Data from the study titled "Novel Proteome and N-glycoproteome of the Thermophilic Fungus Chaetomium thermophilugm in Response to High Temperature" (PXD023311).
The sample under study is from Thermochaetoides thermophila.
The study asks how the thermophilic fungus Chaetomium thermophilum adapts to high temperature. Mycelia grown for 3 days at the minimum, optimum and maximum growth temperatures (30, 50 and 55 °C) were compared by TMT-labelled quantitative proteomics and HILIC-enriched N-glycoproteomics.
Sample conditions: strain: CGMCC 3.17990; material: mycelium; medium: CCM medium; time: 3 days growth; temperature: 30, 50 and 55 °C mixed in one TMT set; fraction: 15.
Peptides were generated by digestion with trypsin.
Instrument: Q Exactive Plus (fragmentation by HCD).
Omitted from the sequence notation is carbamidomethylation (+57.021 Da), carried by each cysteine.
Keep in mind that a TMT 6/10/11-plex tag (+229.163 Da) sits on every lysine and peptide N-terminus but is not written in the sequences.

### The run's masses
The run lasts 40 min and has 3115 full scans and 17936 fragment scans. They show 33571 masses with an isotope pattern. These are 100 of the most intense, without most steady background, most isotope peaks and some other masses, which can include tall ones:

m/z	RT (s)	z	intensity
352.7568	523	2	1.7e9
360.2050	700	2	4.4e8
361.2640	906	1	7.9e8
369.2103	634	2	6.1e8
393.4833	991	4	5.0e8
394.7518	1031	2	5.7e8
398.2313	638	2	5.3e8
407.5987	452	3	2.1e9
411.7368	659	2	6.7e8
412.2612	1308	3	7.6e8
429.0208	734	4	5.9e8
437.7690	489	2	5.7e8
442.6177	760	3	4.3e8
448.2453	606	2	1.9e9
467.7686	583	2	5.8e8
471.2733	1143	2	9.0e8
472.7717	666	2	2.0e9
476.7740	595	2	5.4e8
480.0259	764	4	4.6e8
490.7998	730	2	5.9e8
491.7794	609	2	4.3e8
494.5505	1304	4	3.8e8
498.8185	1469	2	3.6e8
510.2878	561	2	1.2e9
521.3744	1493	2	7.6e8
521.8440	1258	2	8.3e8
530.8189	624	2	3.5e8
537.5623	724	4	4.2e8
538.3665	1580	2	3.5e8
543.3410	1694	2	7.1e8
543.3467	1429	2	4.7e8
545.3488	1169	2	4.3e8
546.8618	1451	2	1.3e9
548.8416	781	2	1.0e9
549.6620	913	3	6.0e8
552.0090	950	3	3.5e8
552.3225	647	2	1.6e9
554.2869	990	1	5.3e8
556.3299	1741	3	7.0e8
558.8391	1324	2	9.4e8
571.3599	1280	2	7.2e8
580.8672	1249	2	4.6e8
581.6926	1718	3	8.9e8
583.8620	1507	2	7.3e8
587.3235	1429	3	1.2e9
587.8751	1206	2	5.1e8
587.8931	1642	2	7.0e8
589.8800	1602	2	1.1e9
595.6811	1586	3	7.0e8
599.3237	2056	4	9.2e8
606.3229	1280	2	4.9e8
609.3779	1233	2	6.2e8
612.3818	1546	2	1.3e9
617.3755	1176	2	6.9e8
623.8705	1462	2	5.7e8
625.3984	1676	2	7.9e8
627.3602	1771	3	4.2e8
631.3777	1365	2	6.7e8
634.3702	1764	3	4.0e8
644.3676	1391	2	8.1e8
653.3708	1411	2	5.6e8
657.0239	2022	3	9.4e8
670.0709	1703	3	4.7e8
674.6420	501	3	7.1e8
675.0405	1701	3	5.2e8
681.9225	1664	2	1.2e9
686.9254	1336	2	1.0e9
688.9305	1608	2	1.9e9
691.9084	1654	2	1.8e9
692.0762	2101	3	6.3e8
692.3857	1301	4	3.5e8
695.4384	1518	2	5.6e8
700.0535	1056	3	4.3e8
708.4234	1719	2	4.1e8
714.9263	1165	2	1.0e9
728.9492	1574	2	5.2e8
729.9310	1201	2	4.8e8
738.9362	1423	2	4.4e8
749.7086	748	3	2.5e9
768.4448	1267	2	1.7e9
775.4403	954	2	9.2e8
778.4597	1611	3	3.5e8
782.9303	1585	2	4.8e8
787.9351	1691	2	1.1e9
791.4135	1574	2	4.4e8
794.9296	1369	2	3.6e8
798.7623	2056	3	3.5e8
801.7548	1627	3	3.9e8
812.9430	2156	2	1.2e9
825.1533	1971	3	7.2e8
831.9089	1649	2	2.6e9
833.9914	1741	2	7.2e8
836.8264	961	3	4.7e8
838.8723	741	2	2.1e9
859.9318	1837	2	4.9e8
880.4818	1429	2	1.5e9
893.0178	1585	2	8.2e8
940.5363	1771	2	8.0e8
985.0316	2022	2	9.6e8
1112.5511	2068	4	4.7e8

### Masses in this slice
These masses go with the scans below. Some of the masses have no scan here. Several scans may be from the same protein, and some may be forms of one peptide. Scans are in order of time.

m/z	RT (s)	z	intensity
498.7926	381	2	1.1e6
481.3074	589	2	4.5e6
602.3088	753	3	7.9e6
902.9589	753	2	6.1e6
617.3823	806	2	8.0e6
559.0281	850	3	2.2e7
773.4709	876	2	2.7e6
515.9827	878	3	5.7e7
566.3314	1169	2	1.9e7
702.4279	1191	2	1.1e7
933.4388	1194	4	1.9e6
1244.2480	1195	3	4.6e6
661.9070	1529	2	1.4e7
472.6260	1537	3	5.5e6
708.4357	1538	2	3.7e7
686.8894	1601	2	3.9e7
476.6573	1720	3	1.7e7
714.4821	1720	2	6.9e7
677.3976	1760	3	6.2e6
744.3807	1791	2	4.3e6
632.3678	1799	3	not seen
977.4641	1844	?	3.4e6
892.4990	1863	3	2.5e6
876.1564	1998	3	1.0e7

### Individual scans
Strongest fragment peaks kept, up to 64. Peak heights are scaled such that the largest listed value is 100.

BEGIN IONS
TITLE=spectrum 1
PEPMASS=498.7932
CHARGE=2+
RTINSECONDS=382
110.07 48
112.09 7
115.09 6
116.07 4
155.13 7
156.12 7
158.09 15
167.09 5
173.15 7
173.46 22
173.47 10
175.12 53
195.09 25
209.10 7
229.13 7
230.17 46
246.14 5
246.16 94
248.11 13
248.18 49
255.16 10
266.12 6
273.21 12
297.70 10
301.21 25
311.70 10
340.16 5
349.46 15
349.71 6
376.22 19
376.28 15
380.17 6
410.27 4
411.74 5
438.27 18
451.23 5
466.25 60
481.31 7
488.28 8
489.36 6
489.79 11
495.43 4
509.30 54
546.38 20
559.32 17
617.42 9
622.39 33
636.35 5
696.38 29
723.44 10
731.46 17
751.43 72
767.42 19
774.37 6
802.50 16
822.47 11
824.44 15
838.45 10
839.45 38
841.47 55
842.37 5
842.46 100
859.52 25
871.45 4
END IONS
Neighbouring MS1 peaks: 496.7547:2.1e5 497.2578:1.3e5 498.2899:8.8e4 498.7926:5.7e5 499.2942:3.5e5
Peaks accounted for:
175.12: y1 +R
246.16: y2 +A
488.28: y4 +IE
559.32: y5 +A
696.38: y6 +H
301.21: b1 +A
438.27: b2 +H
509.30: b3 +A
622.39: b4 +I
311.70: b4++
751.43: b5 +E
376.22: b5++
822.47: b6 +A
411.74: b6++
158.09: y1-NH3
229.13: y2-NH3
273.21: a1
410.27: a2
481.31: a3
723.44: a5
489.79: p-H2O++
209.10: internal HA
451.23: internal HAIE
110.07: Imm-H
112.09: Imm-R-NH3
230.17: cleaved tag
Rank 1: AHAIEAR (confidence 99%)
From: beta-glucosidase (CTHT_0010430, G0S0L4, Chaetomium thermophilum)

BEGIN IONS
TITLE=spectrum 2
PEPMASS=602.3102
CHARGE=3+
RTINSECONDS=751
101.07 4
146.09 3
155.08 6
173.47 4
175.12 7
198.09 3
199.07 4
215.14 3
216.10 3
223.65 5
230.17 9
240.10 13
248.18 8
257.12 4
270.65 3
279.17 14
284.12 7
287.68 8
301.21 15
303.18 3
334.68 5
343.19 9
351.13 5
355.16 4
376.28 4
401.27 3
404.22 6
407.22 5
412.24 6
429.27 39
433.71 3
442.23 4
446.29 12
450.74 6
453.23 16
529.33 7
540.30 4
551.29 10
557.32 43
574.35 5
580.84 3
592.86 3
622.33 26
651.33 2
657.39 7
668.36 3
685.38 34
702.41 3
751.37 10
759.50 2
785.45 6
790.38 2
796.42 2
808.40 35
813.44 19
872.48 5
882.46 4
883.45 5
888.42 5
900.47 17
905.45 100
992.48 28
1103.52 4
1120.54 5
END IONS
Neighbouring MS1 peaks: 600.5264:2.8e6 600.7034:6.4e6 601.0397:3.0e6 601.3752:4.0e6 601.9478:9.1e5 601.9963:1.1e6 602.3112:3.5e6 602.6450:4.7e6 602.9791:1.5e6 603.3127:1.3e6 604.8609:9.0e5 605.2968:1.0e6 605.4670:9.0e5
Peaks accounted for:
175.12: y1 +R
303.18: y2 +Q
404.22: y3 +T
551.29: y4 +F
622.33: y5 +A
751.37: y6 +E
808.40: y7 +G
905.45: y8 +P
453.23: y8++
992.48: y9 +S
1120.54: y10 +Q
301.21: b1 +A
429.27: b2 +Q
557.32: b3 +Q
685.38: b4 +Q
813.44: b5 +Q
900.47: b6 +S
790.38: y7-H2O
888.42: y8-NH3
1103.52: y10-NH3
412.24: b2-NH3
540.30: b3-NH3
668.36: b4-NH3
796.42: b5-NH3
882.46: b6-H2O
883.45: b6-NH3
401.27: a2
529.33: a3
657.39: a4
785.45: a5
872.48: a6
155.08: internal PG
198.09: internal QS-H2O
216.10: internal QS
257.12: internal QQ
284.12: internal PGE
355.16: internal PGEA
101.07: Imm-Q
230.17: cleaved tag
Rank 1: AQQQQSPGEAFTQR (confidence 99%)
From: ENTH domain-containing protein (CTHT_0042580, G0SAK2, Chaetomium thermophilum)

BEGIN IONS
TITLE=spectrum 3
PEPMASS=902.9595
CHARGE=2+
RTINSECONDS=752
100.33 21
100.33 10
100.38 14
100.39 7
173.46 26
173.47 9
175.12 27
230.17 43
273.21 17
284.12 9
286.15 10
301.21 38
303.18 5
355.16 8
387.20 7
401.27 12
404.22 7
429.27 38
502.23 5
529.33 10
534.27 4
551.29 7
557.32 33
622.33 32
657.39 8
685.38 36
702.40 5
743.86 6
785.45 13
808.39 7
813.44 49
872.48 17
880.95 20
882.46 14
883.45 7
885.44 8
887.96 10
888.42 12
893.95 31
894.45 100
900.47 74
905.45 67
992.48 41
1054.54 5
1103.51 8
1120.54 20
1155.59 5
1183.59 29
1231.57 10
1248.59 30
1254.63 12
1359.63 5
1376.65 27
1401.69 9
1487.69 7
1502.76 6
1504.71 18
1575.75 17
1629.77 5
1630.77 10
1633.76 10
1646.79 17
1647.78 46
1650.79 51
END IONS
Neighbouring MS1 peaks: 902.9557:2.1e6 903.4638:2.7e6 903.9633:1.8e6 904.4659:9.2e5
The same neutral mass as scan 2, in a different charge state and at about the same time. Shared peaks include that scan's y2, y3, y4, y5, y7, y8, y9 and y10.
Peaks accounted for:
175.12: y1 +R
303.18: y2 +Q
404.22: y3 +T
551.29: y4 +F
622.33: y5 +A
808.39: y7 +GE
905.45: y8 +P
992.48: y9 +S
1120.54: y10 +Q
1248.59: y11 +Q
1376.65: y12 +Q
1504.71: y13 +Q
301.21: b1 +A
429.27: b2 +Q
557.32: b3 +Q
685.38: b4 +Q
813.44: b5 +Q
900.47: b6 +S
1054.54: b8 +PG
1183.59: b9 +E
1254.63: b10 +A
1401.69: b11 +F
1502.76: b12 +T
286.15: y2-NH3
387.20: y3-NH3
534.27: y4-NH3
888.42: y8-NH3
1103.51: y10-NH3
1231.57: y11-NH3
1359.63: y12-NH3
1487.69: y13-NH3
743.86: y13-H2O++
882.46: b6-H2O
883.45: b6-NH3
273.21: a1
401.27: a2
529.33: a3
657.39: a4
785.45: a5
872.48: a6
1155.59: a9
893.95: p-H2O++
894.45: p-NH3++
284.12: internal PGE
355.16: internal PGEA
502.23: internal PGEAF
230.17: cleaved tag
Rank 1: AQQQQSPGEAFTQR (confidence 99%)
From: ENTH domain-containing protein (CTHT_0042580, G0SAK2, Chaetomium thermophilum)

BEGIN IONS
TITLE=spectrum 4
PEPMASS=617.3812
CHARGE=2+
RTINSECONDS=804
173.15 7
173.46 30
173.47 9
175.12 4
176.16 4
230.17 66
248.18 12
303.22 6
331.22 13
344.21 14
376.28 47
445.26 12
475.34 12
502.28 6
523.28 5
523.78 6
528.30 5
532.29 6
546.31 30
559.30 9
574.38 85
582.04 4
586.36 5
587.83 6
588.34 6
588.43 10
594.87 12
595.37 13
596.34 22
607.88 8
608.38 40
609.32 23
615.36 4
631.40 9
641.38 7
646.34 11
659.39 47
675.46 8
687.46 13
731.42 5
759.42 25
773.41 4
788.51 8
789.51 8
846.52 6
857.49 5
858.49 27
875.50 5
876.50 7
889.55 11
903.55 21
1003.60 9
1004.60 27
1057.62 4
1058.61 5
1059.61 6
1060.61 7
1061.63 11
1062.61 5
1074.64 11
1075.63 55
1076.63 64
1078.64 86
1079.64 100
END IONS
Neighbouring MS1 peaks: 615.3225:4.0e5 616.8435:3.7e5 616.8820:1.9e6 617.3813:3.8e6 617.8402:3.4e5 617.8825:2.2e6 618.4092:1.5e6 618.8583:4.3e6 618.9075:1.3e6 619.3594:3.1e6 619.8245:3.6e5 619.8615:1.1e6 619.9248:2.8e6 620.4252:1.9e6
Peaks accounted for:
376.28: y1 +K
475.34: y2 +V
588.43: y3 +L
675.46: y4 +S
789.51: y5 +N
846.52: y6 +G
903.55: y7 +G
331.22: b1 +T
445.26: b3 +GG
559.30: b4 +N
646.34: b5 +S
759.42: b6 +L
858.49: b7 +V
303.22: a1
731.42: a6
608.38: p-H2O++
230.17: cleaved tag
Rank 1: TGGNSLVK (confidence 99%)
From: GTPase-activating protein for-like protein (CTHT_0033600, G0S5U0, Chaetomium thermophilum)
Probable second peptide in the scan: NTTIPTK (2+, m/z 616.88): b3 546.31, y3 574.38, b4 659.39, y4 687.46, y5 788.51, b6 857.49, y6 889.55

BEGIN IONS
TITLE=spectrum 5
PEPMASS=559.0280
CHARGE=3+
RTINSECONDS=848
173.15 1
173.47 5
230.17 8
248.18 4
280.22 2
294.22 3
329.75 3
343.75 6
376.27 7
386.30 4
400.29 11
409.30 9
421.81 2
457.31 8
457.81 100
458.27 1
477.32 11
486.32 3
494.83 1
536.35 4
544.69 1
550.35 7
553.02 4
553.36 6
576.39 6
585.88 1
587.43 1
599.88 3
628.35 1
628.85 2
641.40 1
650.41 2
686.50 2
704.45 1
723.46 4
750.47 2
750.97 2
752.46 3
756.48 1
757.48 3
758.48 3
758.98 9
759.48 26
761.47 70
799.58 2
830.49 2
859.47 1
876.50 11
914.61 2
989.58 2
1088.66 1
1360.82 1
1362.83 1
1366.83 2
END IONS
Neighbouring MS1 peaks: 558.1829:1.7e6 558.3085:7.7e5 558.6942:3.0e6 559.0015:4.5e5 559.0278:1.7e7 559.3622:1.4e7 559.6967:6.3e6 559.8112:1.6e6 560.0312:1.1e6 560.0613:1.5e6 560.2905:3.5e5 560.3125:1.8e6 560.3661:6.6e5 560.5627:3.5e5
Peaks accounted for: no assignments
Rank 1: no reliable match

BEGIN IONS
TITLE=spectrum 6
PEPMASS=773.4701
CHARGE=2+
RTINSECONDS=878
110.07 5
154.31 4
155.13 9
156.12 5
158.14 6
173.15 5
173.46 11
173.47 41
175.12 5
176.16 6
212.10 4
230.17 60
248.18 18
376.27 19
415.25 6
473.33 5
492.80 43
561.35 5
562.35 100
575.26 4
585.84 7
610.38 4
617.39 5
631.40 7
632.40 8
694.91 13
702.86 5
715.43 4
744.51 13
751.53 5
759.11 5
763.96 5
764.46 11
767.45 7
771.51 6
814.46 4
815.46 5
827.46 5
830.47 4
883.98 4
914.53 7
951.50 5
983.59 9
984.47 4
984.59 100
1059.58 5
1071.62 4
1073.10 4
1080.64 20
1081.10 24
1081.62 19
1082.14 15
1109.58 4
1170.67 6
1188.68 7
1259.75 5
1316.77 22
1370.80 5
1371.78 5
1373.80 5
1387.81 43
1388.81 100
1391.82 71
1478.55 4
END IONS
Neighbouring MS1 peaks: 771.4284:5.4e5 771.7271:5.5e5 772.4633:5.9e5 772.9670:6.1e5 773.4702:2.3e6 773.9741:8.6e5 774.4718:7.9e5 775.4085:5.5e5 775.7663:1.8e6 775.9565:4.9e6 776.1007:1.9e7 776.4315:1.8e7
Peaks accounted for:
376.27: y1 +K
562.35: y2 +W
1259.75: y7
415.25: b3 +GGA
984.59: b6 +KPD
492.80: b6++
1170.67: b7 +W
585.84: b7++
764.46: p-H2O++
230.17: cleaved tag
Rank 1: GGAKPDWK (confidence 80%)
From: Ornithine carbamoyltransferase, mitochondrial (CTHT_0008700, G0S045, Chaetomium thermophilum), if the peptide is right

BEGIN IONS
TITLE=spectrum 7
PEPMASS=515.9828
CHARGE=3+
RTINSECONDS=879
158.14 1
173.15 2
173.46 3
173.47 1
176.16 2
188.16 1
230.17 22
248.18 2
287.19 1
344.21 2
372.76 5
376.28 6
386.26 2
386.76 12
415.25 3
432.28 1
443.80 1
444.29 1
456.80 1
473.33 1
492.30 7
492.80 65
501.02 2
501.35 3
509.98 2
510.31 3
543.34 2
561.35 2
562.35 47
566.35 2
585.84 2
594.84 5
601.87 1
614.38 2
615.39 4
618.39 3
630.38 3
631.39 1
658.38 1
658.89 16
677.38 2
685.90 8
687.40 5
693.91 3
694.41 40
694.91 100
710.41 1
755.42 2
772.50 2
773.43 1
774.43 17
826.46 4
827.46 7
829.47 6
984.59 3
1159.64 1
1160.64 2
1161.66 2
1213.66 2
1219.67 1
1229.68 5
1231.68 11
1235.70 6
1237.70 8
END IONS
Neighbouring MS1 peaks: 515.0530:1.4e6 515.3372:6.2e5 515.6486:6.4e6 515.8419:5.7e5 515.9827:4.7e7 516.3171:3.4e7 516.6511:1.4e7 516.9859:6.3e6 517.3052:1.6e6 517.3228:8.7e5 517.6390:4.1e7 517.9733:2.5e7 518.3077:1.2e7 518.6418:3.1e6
Peaks accounted for:
376.28: y1 +K
562.35: y2 +W
677.38: y3 +D
774.43: y4 +P
566.35: y5++ +K
601.87: y6++ +A
630.38: y7++ +G
287.19: b1 +G
344.21: b2 +G
415.25: b3 +A
772.50: b4 +K
386.76: b4++
984.59: b6 +PD
492.80: b6++
585.84: b7++ +W
509.98: p-H2O+++
230.17: cleaved tag
510.31: p-H2O+++ isotope
Rank 1: GGAKPDWK (confidence 99%)
From: Ornithine carbamoyltransferase, mitochondrial (CTHT_0008700, G0S045, Chaetomium thermophilum)

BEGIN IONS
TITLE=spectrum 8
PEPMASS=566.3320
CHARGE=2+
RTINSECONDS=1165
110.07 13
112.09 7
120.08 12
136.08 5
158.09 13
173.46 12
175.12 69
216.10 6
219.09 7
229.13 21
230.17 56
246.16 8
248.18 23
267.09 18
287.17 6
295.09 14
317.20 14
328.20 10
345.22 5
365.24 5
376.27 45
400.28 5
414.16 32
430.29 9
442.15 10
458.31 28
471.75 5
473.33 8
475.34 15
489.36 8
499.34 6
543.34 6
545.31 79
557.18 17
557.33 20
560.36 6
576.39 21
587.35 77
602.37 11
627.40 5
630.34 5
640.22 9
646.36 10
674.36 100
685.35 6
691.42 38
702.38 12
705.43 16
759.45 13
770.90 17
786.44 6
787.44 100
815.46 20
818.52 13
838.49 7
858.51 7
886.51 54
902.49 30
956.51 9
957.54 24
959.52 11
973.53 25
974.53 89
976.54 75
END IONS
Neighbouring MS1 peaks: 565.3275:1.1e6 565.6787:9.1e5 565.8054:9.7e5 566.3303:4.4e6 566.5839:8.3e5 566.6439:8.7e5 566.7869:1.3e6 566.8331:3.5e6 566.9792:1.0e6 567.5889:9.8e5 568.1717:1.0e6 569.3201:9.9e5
Peaks accounted for:
175.12: y1 +R
246.16: y2 +A
345.22: y3 +V
458.31: y4 +I
587.35: y5 +E
702.38: y6 +D
815.46: y7 +L
317.20: b1 +S
430.29: b2 +L
545.31: b3 +D
674.36: b4 +E
787.44: b5 +I
886.51: b6 +V
957.54: b7 +A
158.09: y1-NH3
229.13: y2-NH3
328.20: y3-NH3
685.35: y6-NH3
646.36: a4
759.45: a5
858.51: a6
557.33: p-H2O++
112.09: Imm-R-NH3
230.17: cleaved tag
Rank 1: SLDEIVAR (confidence 99%)
From: DUF1750-domain-containing protein (CTHT_0060280, G0SEZ9, Chaetomium thermophilum)

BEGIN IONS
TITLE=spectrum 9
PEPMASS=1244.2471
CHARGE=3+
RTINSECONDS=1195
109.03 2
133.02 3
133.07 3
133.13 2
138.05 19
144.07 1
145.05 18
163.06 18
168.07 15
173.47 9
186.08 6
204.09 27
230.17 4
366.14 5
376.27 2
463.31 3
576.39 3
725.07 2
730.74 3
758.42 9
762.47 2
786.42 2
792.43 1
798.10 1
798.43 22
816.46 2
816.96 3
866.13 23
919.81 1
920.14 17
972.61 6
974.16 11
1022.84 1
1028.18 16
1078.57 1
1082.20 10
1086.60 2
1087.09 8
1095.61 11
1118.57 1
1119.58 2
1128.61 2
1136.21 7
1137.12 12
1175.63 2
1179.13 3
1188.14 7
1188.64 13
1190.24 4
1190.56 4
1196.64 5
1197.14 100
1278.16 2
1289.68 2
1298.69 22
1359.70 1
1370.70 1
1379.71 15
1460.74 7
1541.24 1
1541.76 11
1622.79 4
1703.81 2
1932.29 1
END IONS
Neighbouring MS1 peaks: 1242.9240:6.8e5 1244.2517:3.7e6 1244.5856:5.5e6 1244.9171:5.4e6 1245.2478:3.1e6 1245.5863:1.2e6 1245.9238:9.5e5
Peaks accounted for:
376.27: y1 +K
463.31: y2 +S
576.39: y3 +I
762.47: y4 +W
972.61: y6 +PL
816.46: y11++
138.05: oxonium HexNAc fragment
144.07: oxonium HexNAc fragment
168.07: oxonium HexNAc-2H2O
186.08: oxonium HexNAc-H2O
204.09: oxonium HexNAc
366.14: oxonium HexHexNAc
730.74: Y0+++
798.43: Y1+++
866.13: Y2+++
920.14: Y3+++
974.16: Y4+++
1028.18: Y5+++
1095.61: Y0++
1197.14: Y1++
1298.69: Y2++
1379.71: Y3++
1460.74: Y4++
1541.76: Y5++
230.17: cleaved tag
816.96: y11++ isotope
Rank 1: GN(+1540.53)GTPYNREPLWISK (confidence 90%)
From: alpha-amylase (CTHT_0020660, G0S3D9, Chaetomium thermophilum)

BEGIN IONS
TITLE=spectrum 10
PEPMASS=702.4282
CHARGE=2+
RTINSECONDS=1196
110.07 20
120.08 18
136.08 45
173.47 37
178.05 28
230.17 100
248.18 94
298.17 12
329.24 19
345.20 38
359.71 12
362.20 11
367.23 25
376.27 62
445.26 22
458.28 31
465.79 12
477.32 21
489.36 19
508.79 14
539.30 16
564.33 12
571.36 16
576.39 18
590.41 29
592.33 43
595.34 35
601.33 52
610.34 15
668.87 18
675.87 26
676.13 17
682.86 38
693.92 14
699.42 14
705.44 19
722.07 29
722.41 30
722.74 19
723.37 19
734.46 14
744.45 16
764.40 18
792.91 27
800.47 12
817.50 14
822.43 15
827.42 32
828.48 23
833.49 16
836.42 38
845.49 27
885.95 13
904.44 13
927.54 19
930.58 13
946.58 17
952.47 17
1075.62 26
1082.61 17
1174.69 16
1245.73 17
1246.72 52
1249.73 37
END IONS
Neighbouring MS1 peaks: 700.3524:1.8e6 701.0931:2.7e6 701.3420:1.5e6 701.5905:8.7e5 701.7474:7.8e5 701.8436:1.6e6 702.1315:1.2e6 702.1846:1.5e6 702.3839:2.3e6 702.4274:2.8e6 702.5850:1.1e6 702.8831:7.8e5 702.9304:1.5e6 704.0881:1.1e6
Peaks accounted for:
376.27: y1 +K
477.32: y2 +T
576.39: y3 +V
705.44: y4 +E
833.49: y5 +Q
946.58: y6 +L
1075.62: y7 +E
329.24: b1 +V
458.28: b2 +E
571.36: b3 +L
699.42: b4 +Q
927.54: b6 +EV
693.92: p-NH3++
230.17: cleaved tag
Rank 1: VELQEVTK (confidence 99%)
From: DUF1750-domain-containing protein (CTHT_0060280, G0SEZ9, Chaetomium thermophilum)

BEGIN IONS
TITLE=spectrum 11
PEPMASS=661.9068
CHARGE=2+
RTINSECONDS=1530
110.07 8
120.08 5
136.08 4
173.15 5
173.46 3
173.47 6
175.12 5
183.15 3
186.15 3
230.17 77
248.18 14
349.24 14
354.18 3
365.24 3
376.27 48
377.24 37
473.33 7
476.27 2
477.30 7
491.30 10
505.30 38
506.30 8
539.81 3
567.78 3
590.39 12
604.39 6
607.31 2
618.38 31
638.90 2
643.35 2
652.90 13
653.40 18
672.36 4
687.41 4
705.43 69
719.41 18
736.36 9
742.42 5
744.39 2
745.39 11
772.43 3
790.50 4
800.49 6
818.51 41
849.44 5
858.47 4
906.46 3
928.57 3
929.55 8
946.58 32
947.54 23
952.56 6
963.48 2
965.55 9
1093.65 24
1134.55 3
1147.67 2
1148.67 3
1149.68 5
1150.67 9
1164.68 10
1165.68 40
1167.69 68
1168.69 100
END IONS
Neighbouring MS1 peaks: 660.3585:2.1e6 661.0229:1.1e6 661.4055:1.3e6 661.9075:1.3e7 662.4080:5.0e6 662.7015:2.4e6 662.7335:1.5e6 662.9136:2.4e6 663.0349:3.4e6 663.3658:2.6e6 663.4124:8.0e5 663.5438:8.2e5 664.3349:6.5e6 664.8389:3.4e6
Peaks accounted for:
376.27: y1 +K
705.43: y4 +SIE
946.58: y6 +QI
377.24: b1 +F
505.30: b2 +Q
618.38: b3 +I
947.54: b6 +SIE
928.57: y6-H2O
929.55: y6-NH3
687.41: b4-H2O
800.49: b5-H2O
349.24: a1
477.30: a2
590.39: a3
652.90: p-H2O++
653.40: p-NH3++
120.08: Imm-F
230.17: cleaved tag
Rank 1: FQISIEK (confidence 95%)
From: GTPase-activating protein for-like protein (CTHT_0033600, G0S5U0, Chaetomium thermophilum)

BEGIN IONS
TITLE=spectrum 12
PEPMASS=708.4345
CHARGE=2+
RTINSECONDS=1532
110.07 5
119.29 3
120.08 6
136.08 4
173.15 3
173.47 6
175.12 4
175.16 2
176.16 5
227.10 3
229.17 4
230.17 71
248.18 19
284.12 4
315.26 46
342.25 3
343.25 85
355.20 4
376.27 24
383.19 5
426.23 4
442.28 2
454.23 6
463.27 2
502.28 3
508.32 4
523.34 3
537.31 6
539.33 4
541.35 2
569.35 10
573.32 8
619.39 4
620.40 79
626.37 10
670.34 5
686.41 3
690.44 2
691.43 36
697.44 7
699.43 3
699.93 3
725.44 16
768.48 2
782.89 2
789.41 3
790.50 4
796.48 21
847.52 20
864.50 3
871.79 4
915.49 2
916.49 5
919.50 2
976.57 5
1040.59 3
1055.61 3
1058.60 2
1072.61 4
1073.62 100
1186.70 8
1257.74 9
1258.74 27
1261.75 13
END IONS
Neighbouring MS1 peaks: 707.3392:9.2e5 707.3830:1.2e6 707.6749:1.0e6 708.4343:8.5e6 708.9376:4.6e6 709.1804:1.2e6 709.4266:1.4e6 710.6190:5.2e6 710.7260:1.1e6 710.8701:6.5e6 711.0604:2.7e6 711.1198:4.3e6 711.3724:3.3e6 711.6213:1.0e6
Peaks accounted for:
376.27: y1 +K
523.34: y2 +F
620.40: y3 +P
691.43: y4 +A
790.50: y5 +V
847.52: y6 +G
976.57: y7 +E
1073.62: y8 +P
537.31: y8++
343.25: b1 +L
569.35: b3 +PE
626.37: b4 +G
725.44: b5 +V
796.48: b6 +A
1040.59: b8 +PF
1055.61: y8-H2O
315.26: a1
541.35: a3
697.44: a5
768.48: a6
699.43: p-H2O++
699.93: p-NH3++
227.10: internal PE
284.12: internal PEG
383.19: internal PEGV
454.23: internal PEGVA
120.08: Imm-F
230.17: cleaved tag
Rank 1: LPEGVAPFK (confidence 99%)
From: 6-phosphogluconolactonase (CTHT_0025400, G0S5Y8, Chaetomium thermophilum)

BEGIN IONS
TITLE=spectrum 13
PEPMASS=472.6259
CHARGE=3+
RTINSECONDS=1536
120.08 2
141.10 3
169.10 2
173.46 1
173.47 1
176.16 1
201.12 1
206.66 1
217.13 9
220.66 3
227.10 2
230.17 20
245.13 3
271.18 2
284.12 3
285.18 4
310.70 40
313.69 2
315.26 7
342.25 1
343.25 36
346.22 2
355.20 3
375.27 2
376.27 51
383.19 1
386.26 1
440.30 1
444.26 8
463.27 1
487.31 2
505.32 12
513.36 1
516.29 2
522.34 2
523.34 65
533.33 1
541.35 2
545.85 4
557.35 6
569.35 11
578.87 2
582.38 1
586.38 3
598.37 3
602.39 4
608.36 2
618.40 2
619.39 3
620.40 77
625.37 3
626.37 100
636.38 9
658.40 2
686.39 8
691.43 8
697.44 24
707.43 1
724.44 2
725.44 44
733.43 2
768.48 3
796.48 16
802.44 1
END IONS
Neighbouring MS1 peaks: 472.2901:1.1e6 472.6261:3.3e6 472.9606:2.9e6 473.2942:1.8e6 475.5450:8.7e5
The same neutral mass as scan 12, at another charge and at about the same time. Shared peaks include scan 12's b3, b4, b5, b6, y1, y2, y3 and y4.
Peaks accounted for:
376.27: y1 +K
523.34: y2 +F
620.40: y3 +P
310.70: y3++
691.43: y4 +A
346.22: y4++
343.25: b1 +L
440.30: b2 +P
569.35: b3 +E
626.37: b4 +G
725.44: b5 +V
796.48: b6 +A
602.39: y3-H2O
608.36: b4-H2O
707.43: b5-H2O
315.26: a1
541.35: a3
598.37: a4
697.44: a5
768.48: a6
141.10: internal AP-CO
169.10: internal AP
217.13: internal PF-CO
227.10: internal PE
245.13: internal PF
284.12: internal PEG
383.19: internal PEGV
120.08: Imm-F
230.17: cleaved tag
Rank 1: LPEGVAPFK (confidence 99%)
From: 6-phosphogluconolactonase (CTHT_0025400, G0S5Y8, Chaetomium thermophilum)

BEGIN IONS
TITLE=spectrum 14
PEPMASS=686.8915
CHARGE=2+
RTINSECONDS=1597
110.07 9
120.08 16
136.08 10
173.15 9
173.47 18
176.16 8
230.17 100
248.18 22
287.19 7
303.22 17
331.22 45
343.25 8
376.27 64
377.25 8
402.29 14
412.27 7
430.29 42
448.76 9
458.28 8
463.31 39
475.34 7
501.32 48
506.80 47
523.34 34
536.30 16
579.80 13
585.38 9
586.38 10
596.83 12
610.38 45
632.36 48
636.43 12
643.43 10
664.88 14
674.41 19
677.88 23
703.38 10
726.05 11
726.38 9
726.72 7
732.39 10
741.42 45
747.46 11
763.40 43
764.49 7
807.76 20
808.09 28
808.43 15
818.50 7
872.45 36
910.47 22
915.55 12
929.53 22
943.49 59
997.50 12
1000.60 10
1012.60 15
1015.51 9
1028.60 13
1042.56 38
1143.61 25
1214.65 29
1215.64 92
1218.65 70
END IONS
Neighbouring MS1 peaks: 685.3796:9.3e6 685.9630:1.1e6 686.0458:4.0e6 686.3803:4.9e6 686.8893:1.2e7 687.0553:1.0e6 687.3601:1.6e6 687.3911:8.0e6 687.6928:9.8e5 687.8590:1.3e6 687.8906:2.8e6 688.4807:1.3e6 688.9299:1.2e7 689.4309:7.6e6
Peaks accounted for:
376.27: y1 +K
463.31: y2 +S
610.38: y3 +F
741.42: y4 +M
872.45: y5 +M
943.49: y6 +A
1042.56: y7 +V
331.22: b1 +T
430.29: b2 +V
501.32: b3 +A
632.36: b4 +M
763.40: b5 +M
910.47: b6 +F
997.50: b7 +S
412.27: b2-H2O
303.22: a1
402.29: a2
677.88: p-H2O++
120.08: Imm-F
230.17: cleaved tag
Rank 1: TVAMMFSK (confidence 99%)
From: Ornithine carbamoyltransferase, mitochondrial (CTHT_0008700, G0S045, Chaetomium thermophilum)

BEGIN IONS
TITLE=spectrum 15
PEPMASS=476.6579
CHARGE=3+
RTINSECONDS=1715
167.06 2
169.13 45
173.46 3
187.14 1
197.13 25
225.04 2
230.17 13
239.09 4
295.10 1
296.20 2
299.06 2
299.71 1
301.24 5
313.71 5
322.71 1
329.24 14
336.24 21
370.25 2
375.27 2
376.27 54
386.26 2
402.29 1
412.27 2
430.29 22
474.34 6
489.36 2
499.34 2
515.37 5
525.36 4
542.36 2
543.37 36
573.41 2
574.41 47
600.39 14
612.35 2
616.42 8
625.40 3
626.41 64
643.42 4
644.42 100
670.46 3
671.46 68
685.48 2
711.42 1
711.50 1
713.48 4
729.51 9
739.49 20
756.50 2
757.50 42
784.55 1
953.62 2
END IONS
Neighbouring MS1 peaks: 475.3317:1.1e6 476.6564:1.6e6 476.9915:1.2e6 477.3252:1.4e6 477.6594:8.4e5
Peaks accounted for:
376.27: y1 +K
574.41: y3 +VV
671.46: y4 +P
336.24: y4++
784.55: y5 +L
329.24: b1 +V
430.29: b2 +T
543.37: b3 +L
644.42: b4 +T
757.50: b5 +L
953.62: b7 +PV
412.27: b2-H2O
525.36: b3-H2O
626.41: b4-H2O
739.49: b5-H2O
301.24: a1
402.29: a2
515.37: a3
616.42: a4
729.51: a5
169.13: internal PV-CO
197.13: internal PV
296.20: internal PVV
230.17: cleaved tag
Rank 1: VTLTLPVVK (confidence 99%)
From: 6-phosphogluconolactonase (CTHT_0025400, G0S5Y8, Chaetomium thermophilum)

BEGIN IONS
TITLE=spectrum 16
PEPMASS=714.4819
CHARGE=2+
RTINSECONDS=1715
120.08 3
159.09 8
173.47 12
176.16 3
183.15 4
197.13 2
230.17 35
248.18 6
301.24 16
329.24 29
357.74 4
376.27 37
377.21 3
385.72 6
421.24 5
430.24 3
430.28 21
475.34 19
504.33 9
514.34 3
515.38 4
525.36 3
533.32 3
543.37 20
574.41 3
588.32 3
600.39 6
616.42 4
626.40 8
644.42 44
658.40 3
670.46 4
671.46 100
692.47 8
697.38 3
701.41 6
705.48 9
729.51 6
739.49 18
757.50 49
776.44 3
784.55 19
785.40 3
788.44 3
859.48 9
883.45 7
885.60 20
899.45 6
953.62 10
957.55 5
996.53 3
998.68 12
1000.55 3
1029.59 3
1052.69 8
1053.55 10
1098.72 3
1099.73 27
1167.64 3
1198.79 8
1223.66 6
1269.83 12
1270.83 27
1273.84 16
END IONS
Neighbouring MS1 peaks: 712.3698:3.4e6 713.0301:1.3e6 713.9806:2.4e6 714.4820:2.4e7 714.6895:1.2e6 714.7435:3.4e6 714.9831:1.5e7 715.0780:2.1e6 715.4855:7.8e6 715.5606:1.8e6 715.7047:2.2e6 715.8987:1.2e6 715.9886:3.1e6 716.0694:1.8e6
The same neutral mass as scan 15, at another charge and at about the same time. Shared peaks include that scan's b3, b4, b5, b7, y1, y3, y4 and y5.
Peaks accounted for:
376.27: y1 +K
475.34: y2 +V
574.41: y3 +V
671.46: y4 +P
784.55: y5 +L
885.60: y6 +T
998.68: y7 +L
1099.73: y8 +T
329.24: b1 +V
430.28: b2 +T
543.37: b3 +L
644.42: b4 +T
757.50: b5 +L
953.62: b7 +PV
1052.69: b8 +V
525.36: b3-H2O
626.40: b4-H2O
739.49: b5-H2O
301.24: a1
515.38: a3
616.42: a4
729.51: a5
705.48: p-H2O++
197.13: internal PV
230.17: cleaved tag
Rank 1: VTLTLPVVK (confidence 99%)
From: 6-phosphogluconolactonase (CTHT_0025400, G0S5Y8, Chaetomium thermophilum)

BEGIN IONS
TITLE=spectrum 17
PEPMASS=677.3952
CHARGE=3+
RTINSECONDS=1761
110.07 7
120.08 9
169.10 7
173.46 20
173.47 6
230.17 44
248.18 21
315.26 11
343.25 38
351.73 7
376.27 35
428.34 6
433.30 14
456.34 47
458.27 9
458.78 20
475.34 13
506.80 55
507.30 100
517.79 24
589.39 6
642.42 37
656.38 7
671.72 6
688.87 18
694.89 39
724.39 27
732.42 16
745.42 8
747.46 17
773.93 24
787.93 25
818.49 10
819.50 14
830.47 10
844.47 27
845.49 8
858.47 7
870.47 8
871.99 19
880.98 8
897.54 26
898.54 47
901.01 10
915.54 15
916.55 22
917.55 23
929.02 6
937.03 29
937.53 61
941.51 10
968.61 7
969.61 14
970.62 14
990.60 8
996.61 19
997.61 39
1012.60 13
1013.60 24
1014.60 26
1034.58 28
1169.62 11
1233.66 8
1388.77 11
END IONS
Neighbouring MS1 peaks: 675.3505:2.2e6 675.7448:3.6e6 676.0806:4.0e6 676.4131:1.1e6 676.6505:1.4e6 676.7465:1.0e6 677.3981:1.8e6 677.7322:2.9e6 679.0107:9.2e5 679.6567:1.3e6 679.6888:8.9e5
Peaks accounted for: no assignments
Rank 1: no peptide assigned

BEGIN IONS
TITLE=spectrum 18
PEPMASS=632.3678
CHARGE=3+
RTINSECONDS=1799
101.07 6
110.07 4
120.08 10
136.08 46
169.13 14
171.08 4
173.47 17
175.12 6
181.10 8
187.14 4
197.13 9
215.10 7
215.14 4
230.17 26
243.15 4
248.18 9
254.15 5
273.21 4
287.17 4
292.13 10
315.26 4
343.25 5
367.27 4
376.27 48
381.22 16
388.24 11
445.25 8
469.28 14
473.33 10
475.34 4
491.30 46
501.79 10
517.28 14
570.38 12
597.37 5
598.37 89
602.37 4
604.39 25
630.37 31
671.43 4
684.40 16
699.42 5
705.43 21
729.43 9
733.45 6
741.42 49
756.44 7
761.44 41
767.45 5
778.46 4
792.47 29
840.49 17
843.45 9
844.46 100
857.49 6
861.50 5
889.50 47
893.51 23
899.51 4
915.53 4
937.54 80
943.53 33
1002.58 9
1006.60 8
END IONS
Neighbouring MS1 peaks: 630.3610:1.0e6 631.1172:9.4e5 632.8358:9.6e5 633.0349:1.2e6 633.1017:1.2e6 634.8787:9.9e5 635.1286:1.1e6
Peaks accounted for:
376.27: y1 +K
491.30: y2 +N(+0.98)
604.39: y3 +L
705.43: y4 +T
792.47: y5 +S
893.51: y6 +T
1006.60: y7 +L
388.24: b2 +SA
598.37: b4 +PL
761.44: b5 +Y
889.50: b6 +Q
1002.58: b7 +L
570.38: a4
733.45: a5
861.50: a6
187.14: internal LT-CO
197.13: internal LT-H2O
215.14: internal LT
292.13: internal YQ
101.07: Imm-Q
136.08: Imm-Y
230.17: cleaved tag
Rank 1: SAPLYQLTSTLN(+0.98)K (confidence 99%)
From: alpha-amylase (CTHT_0020660, G0S3D9, Chaetomium thermophilum)

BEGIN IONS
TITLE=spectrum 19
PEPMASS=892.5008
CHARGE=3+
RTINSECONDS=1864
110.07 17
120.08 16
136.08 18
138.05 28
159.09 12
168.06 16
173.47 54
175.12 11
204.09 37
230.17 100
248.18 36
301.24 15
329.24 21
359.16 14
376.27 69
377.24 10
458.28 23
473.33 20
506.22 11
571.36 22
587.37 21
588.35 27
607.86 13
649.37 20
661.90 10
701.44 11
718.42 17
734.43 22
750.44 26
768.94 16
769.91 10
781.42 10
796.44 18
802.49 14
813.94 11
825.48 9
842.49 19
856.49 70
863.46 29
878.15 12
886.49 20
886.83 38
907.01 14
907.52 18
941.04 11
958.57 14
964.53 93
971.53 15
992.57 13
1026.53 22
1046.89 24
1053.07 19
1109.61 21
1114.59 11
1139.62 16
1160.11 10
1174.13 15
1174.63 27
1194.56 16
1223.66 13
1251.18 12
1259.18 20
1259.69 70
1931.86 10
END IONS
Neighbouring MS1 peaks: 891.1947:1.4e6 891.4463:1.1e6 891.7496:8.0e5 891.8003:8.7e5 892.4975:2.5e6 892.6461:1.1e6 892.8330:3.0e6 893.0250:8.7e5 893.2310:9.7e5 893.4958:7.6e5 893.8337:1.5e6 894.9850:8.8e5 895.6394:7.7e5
Peaks accounted for:
376.27: y1 +K
649.37: y4 +GSE
796.44: y5 +F
964.53: y7 +PA
718.42: y9++ +NK
768.94: y10++ +T
825.48: y11++ +L
907.01: y12++ +Y
971.53: y13++ +E
1053.07: y14++ +Y
1109.61: y15++ +L
1174.13: y16++ +E
329.24: b1 +V
458.28: b2 +E
571.36: b3 +L
734.43: b4 +Y
1026.53: b6 +EY
1139.62: b7 +L
856.49: b10++ +TNK
301.24: a1
886.49: p-H2O+++
886.83: p-NH3+++
120.08: Imm-F
136.08: Imm-Y
230.17: cleaved tag
907.52: y12++ isotope
1174.63: y16++ isotope
Rank 1: VELYEYLTNKPAFGSEK (confidence 99%)
From: beta-glucosidase (CTHT_0010430, G0S0L4, Chaetomium thermophilum)

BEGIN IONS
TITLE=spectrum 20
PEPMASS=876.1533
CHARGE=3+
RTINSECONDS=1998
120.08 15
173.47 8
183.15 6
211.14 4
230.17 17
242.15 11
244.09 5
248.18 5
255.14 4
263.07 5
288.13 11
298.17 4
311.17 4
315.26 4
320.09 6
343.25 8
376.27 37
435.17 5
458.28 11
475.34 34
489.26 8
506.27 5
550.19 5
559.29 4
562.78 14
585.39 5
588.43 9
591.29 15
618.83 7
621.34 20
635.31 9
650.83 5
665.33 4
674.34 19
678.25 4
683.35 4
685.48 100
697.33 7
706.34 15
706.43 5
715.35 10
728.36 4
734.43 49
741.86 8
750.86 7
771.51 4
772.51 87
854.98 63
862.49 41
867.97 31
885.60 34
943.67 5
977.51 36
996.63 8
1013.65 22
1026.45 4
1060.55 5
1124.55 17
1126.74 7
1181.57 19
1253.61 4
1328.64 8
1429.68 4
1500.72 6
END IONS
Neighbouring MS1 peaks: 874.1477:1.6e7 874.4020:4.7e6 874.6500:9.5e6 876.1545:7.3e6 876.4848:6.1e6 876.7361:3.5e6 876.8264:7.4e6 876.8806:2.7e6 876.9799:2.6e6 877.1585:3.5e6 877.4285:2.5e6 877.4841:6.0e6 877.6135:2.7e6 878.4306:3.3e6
Peaks accounted for:
376.27: y1 +K
475.34: y2 +V
588.43: y3 +I
685.48: y4 +P
772.51: y5 +S
885.60: y6 +I
1013.65: y7 +Q
1126.74: y8 +I
343.25: b1 +L
458.28: b2 +D
621.34: b3 +Y
734.43: b4 +I
862.49: b5 +Q
977.51: b6 +D
1124.55: b7 +M(+15.99)
1181.57: b8 +G
1328.64: b9 +F
1429.68: b10 +T
1500.72: b11 +A
996.63: y7-NH3
1060.55: b7-CH4SO
315.26: a1
706.43: a4
183.15: internal PI-CO
211.14: internal PI
242.15: internal IQ
244.09: internal QD
263.07: internal DM(+15.99)
298.17: internal ISP
320.09: internal DM(+15.99)G
120.08: Imm-F
230.17: cleaved tag
Rank 1: LDYIQDM(+15.99)GFTAIQISPIVK (confidence 99%)
From: alpha-amylase (CTHT_0020660, G0S3D9, Chaetomium thermophilum)

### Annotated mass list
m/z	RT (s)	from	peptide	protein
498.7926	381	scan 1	AHAIEAR	beta-glucosidase (G0S0L4)
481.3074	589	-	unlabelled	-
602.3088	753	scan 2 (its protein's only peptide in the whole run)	AQQQQSPGEAFTQR	ENTH domain-containing protein (G0SAK2) (rests on one peptide)
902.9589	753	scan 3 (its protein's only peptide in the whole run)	AQQQQSPGEAFTQR	ENTH domain-containing protein (G0SAK2) (rests on one peptide)
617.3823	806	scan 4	TGGNSLVK	GTPase-activating protein for-like protein (G0S5U0)
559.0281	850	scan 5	unlabelled	-
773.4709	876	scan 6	GGAKPDWK (uncertain)	Ornithine carbamoyltransferase, mitochondrial (G0S045), if the peptide is right
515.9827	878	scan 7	GGAKPDWK	Ornithine carbamoyltransferase, mitochondrial (G0S045)
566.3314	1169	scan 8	SLDEIVAR	DUF1750-domain-containing protein (G0SEZ9)
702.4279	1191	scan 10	VELQEVTK	DUF1750-domain-containing protein (G0SEZ9)
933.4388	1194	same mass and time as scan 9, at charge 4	GN(+1540.53)GTPYNREPLWISK	alpha-amylase (G0S3D9)
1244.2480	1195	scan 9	GN(+1540.53)GTPYNREPLWISK	alpha-amylase (G0S3D9)
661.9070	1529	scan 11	FQISIEK	GTPase-activating protein for-like protein (G0S5U0)
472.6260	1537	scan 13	LPEGVAPFK	6-phosphogluconolactonase (G0S5Y8)
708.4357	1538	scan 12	LPEGVAPFK	6-phosphogluconolactonase (G0S5Y8)
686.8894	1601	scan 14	TVAMMFSK	Ornithine carbamoyltransferase, mitochondrial (G0S045)
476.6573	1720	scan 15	VTLTLPVVK	6-phosphogluconolactonase (G0S5Y8)
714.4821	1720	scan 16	VTLTLPVVK	6-phosphogluconolactonase (G0S5Y8)
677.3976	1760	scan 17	unlabelled	-
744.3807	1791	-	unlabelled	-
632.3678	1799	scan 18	SAPLYQLTSTLN(+0.98)K	alpha-amylase (G0S3D9)
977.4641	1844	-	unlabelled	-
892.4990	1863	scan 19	VELYEYLTNKPAFGSEK	beta-glucosidase (G0S0L4)
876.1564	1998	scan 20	LDYIQDM(+15.99)GFTAIQISPIVK	alpha-amylase (G0S3D9)

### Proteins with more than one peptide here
- Scans 1 and 19: 2 peptides of beta-glucosidase (CTHT_0010430, G0S0L4, Chaetomium thermophilum). These scans cover residues 211-217 and 583-599 of its 1427 residues.
- Scans 4 and 11: 2 peptides of GTPase-activating protein for-like protein (CTHT_0033600, G0S5U0, Chaetomium thermophilum). These scans cover residues 652-658 and 925-932 of its 1077 residues.
- Scans 7 and 14: 2 peptides of Ornithine carbamoyltransferase, mitochondrial (CTHT_0008700, G0S045, Chaetomium thermophilum). These scans cover residues 79-86 and 304-311 of its 361 residues. Scan 6 may belong here too.
- Scans 8 and 10: 2 peptides of DUF1750-domain-containing protein (CTHT_0060280, G0SEZ9, Chaetomium thermophilum). These scans cover residues 36-43 and 454-461 of its 765 residues.
- Scans 9, 18 and 20: 3 peptides of alpha-amylase (CTHT_0020660, G0S3D9, Chaetomium thermophilum). These scans cover residues 69-87, 360-374 and 378-390 of its 533 residues.
- Scans 12, 13, 15 and 16: 2 peptides of 6-phosphogluconolactonase (CTHT_0025400, G0S5Y8, Chaetomium thermophilum). These scans cover residues 101-109 and 191-199 of its 261 residues.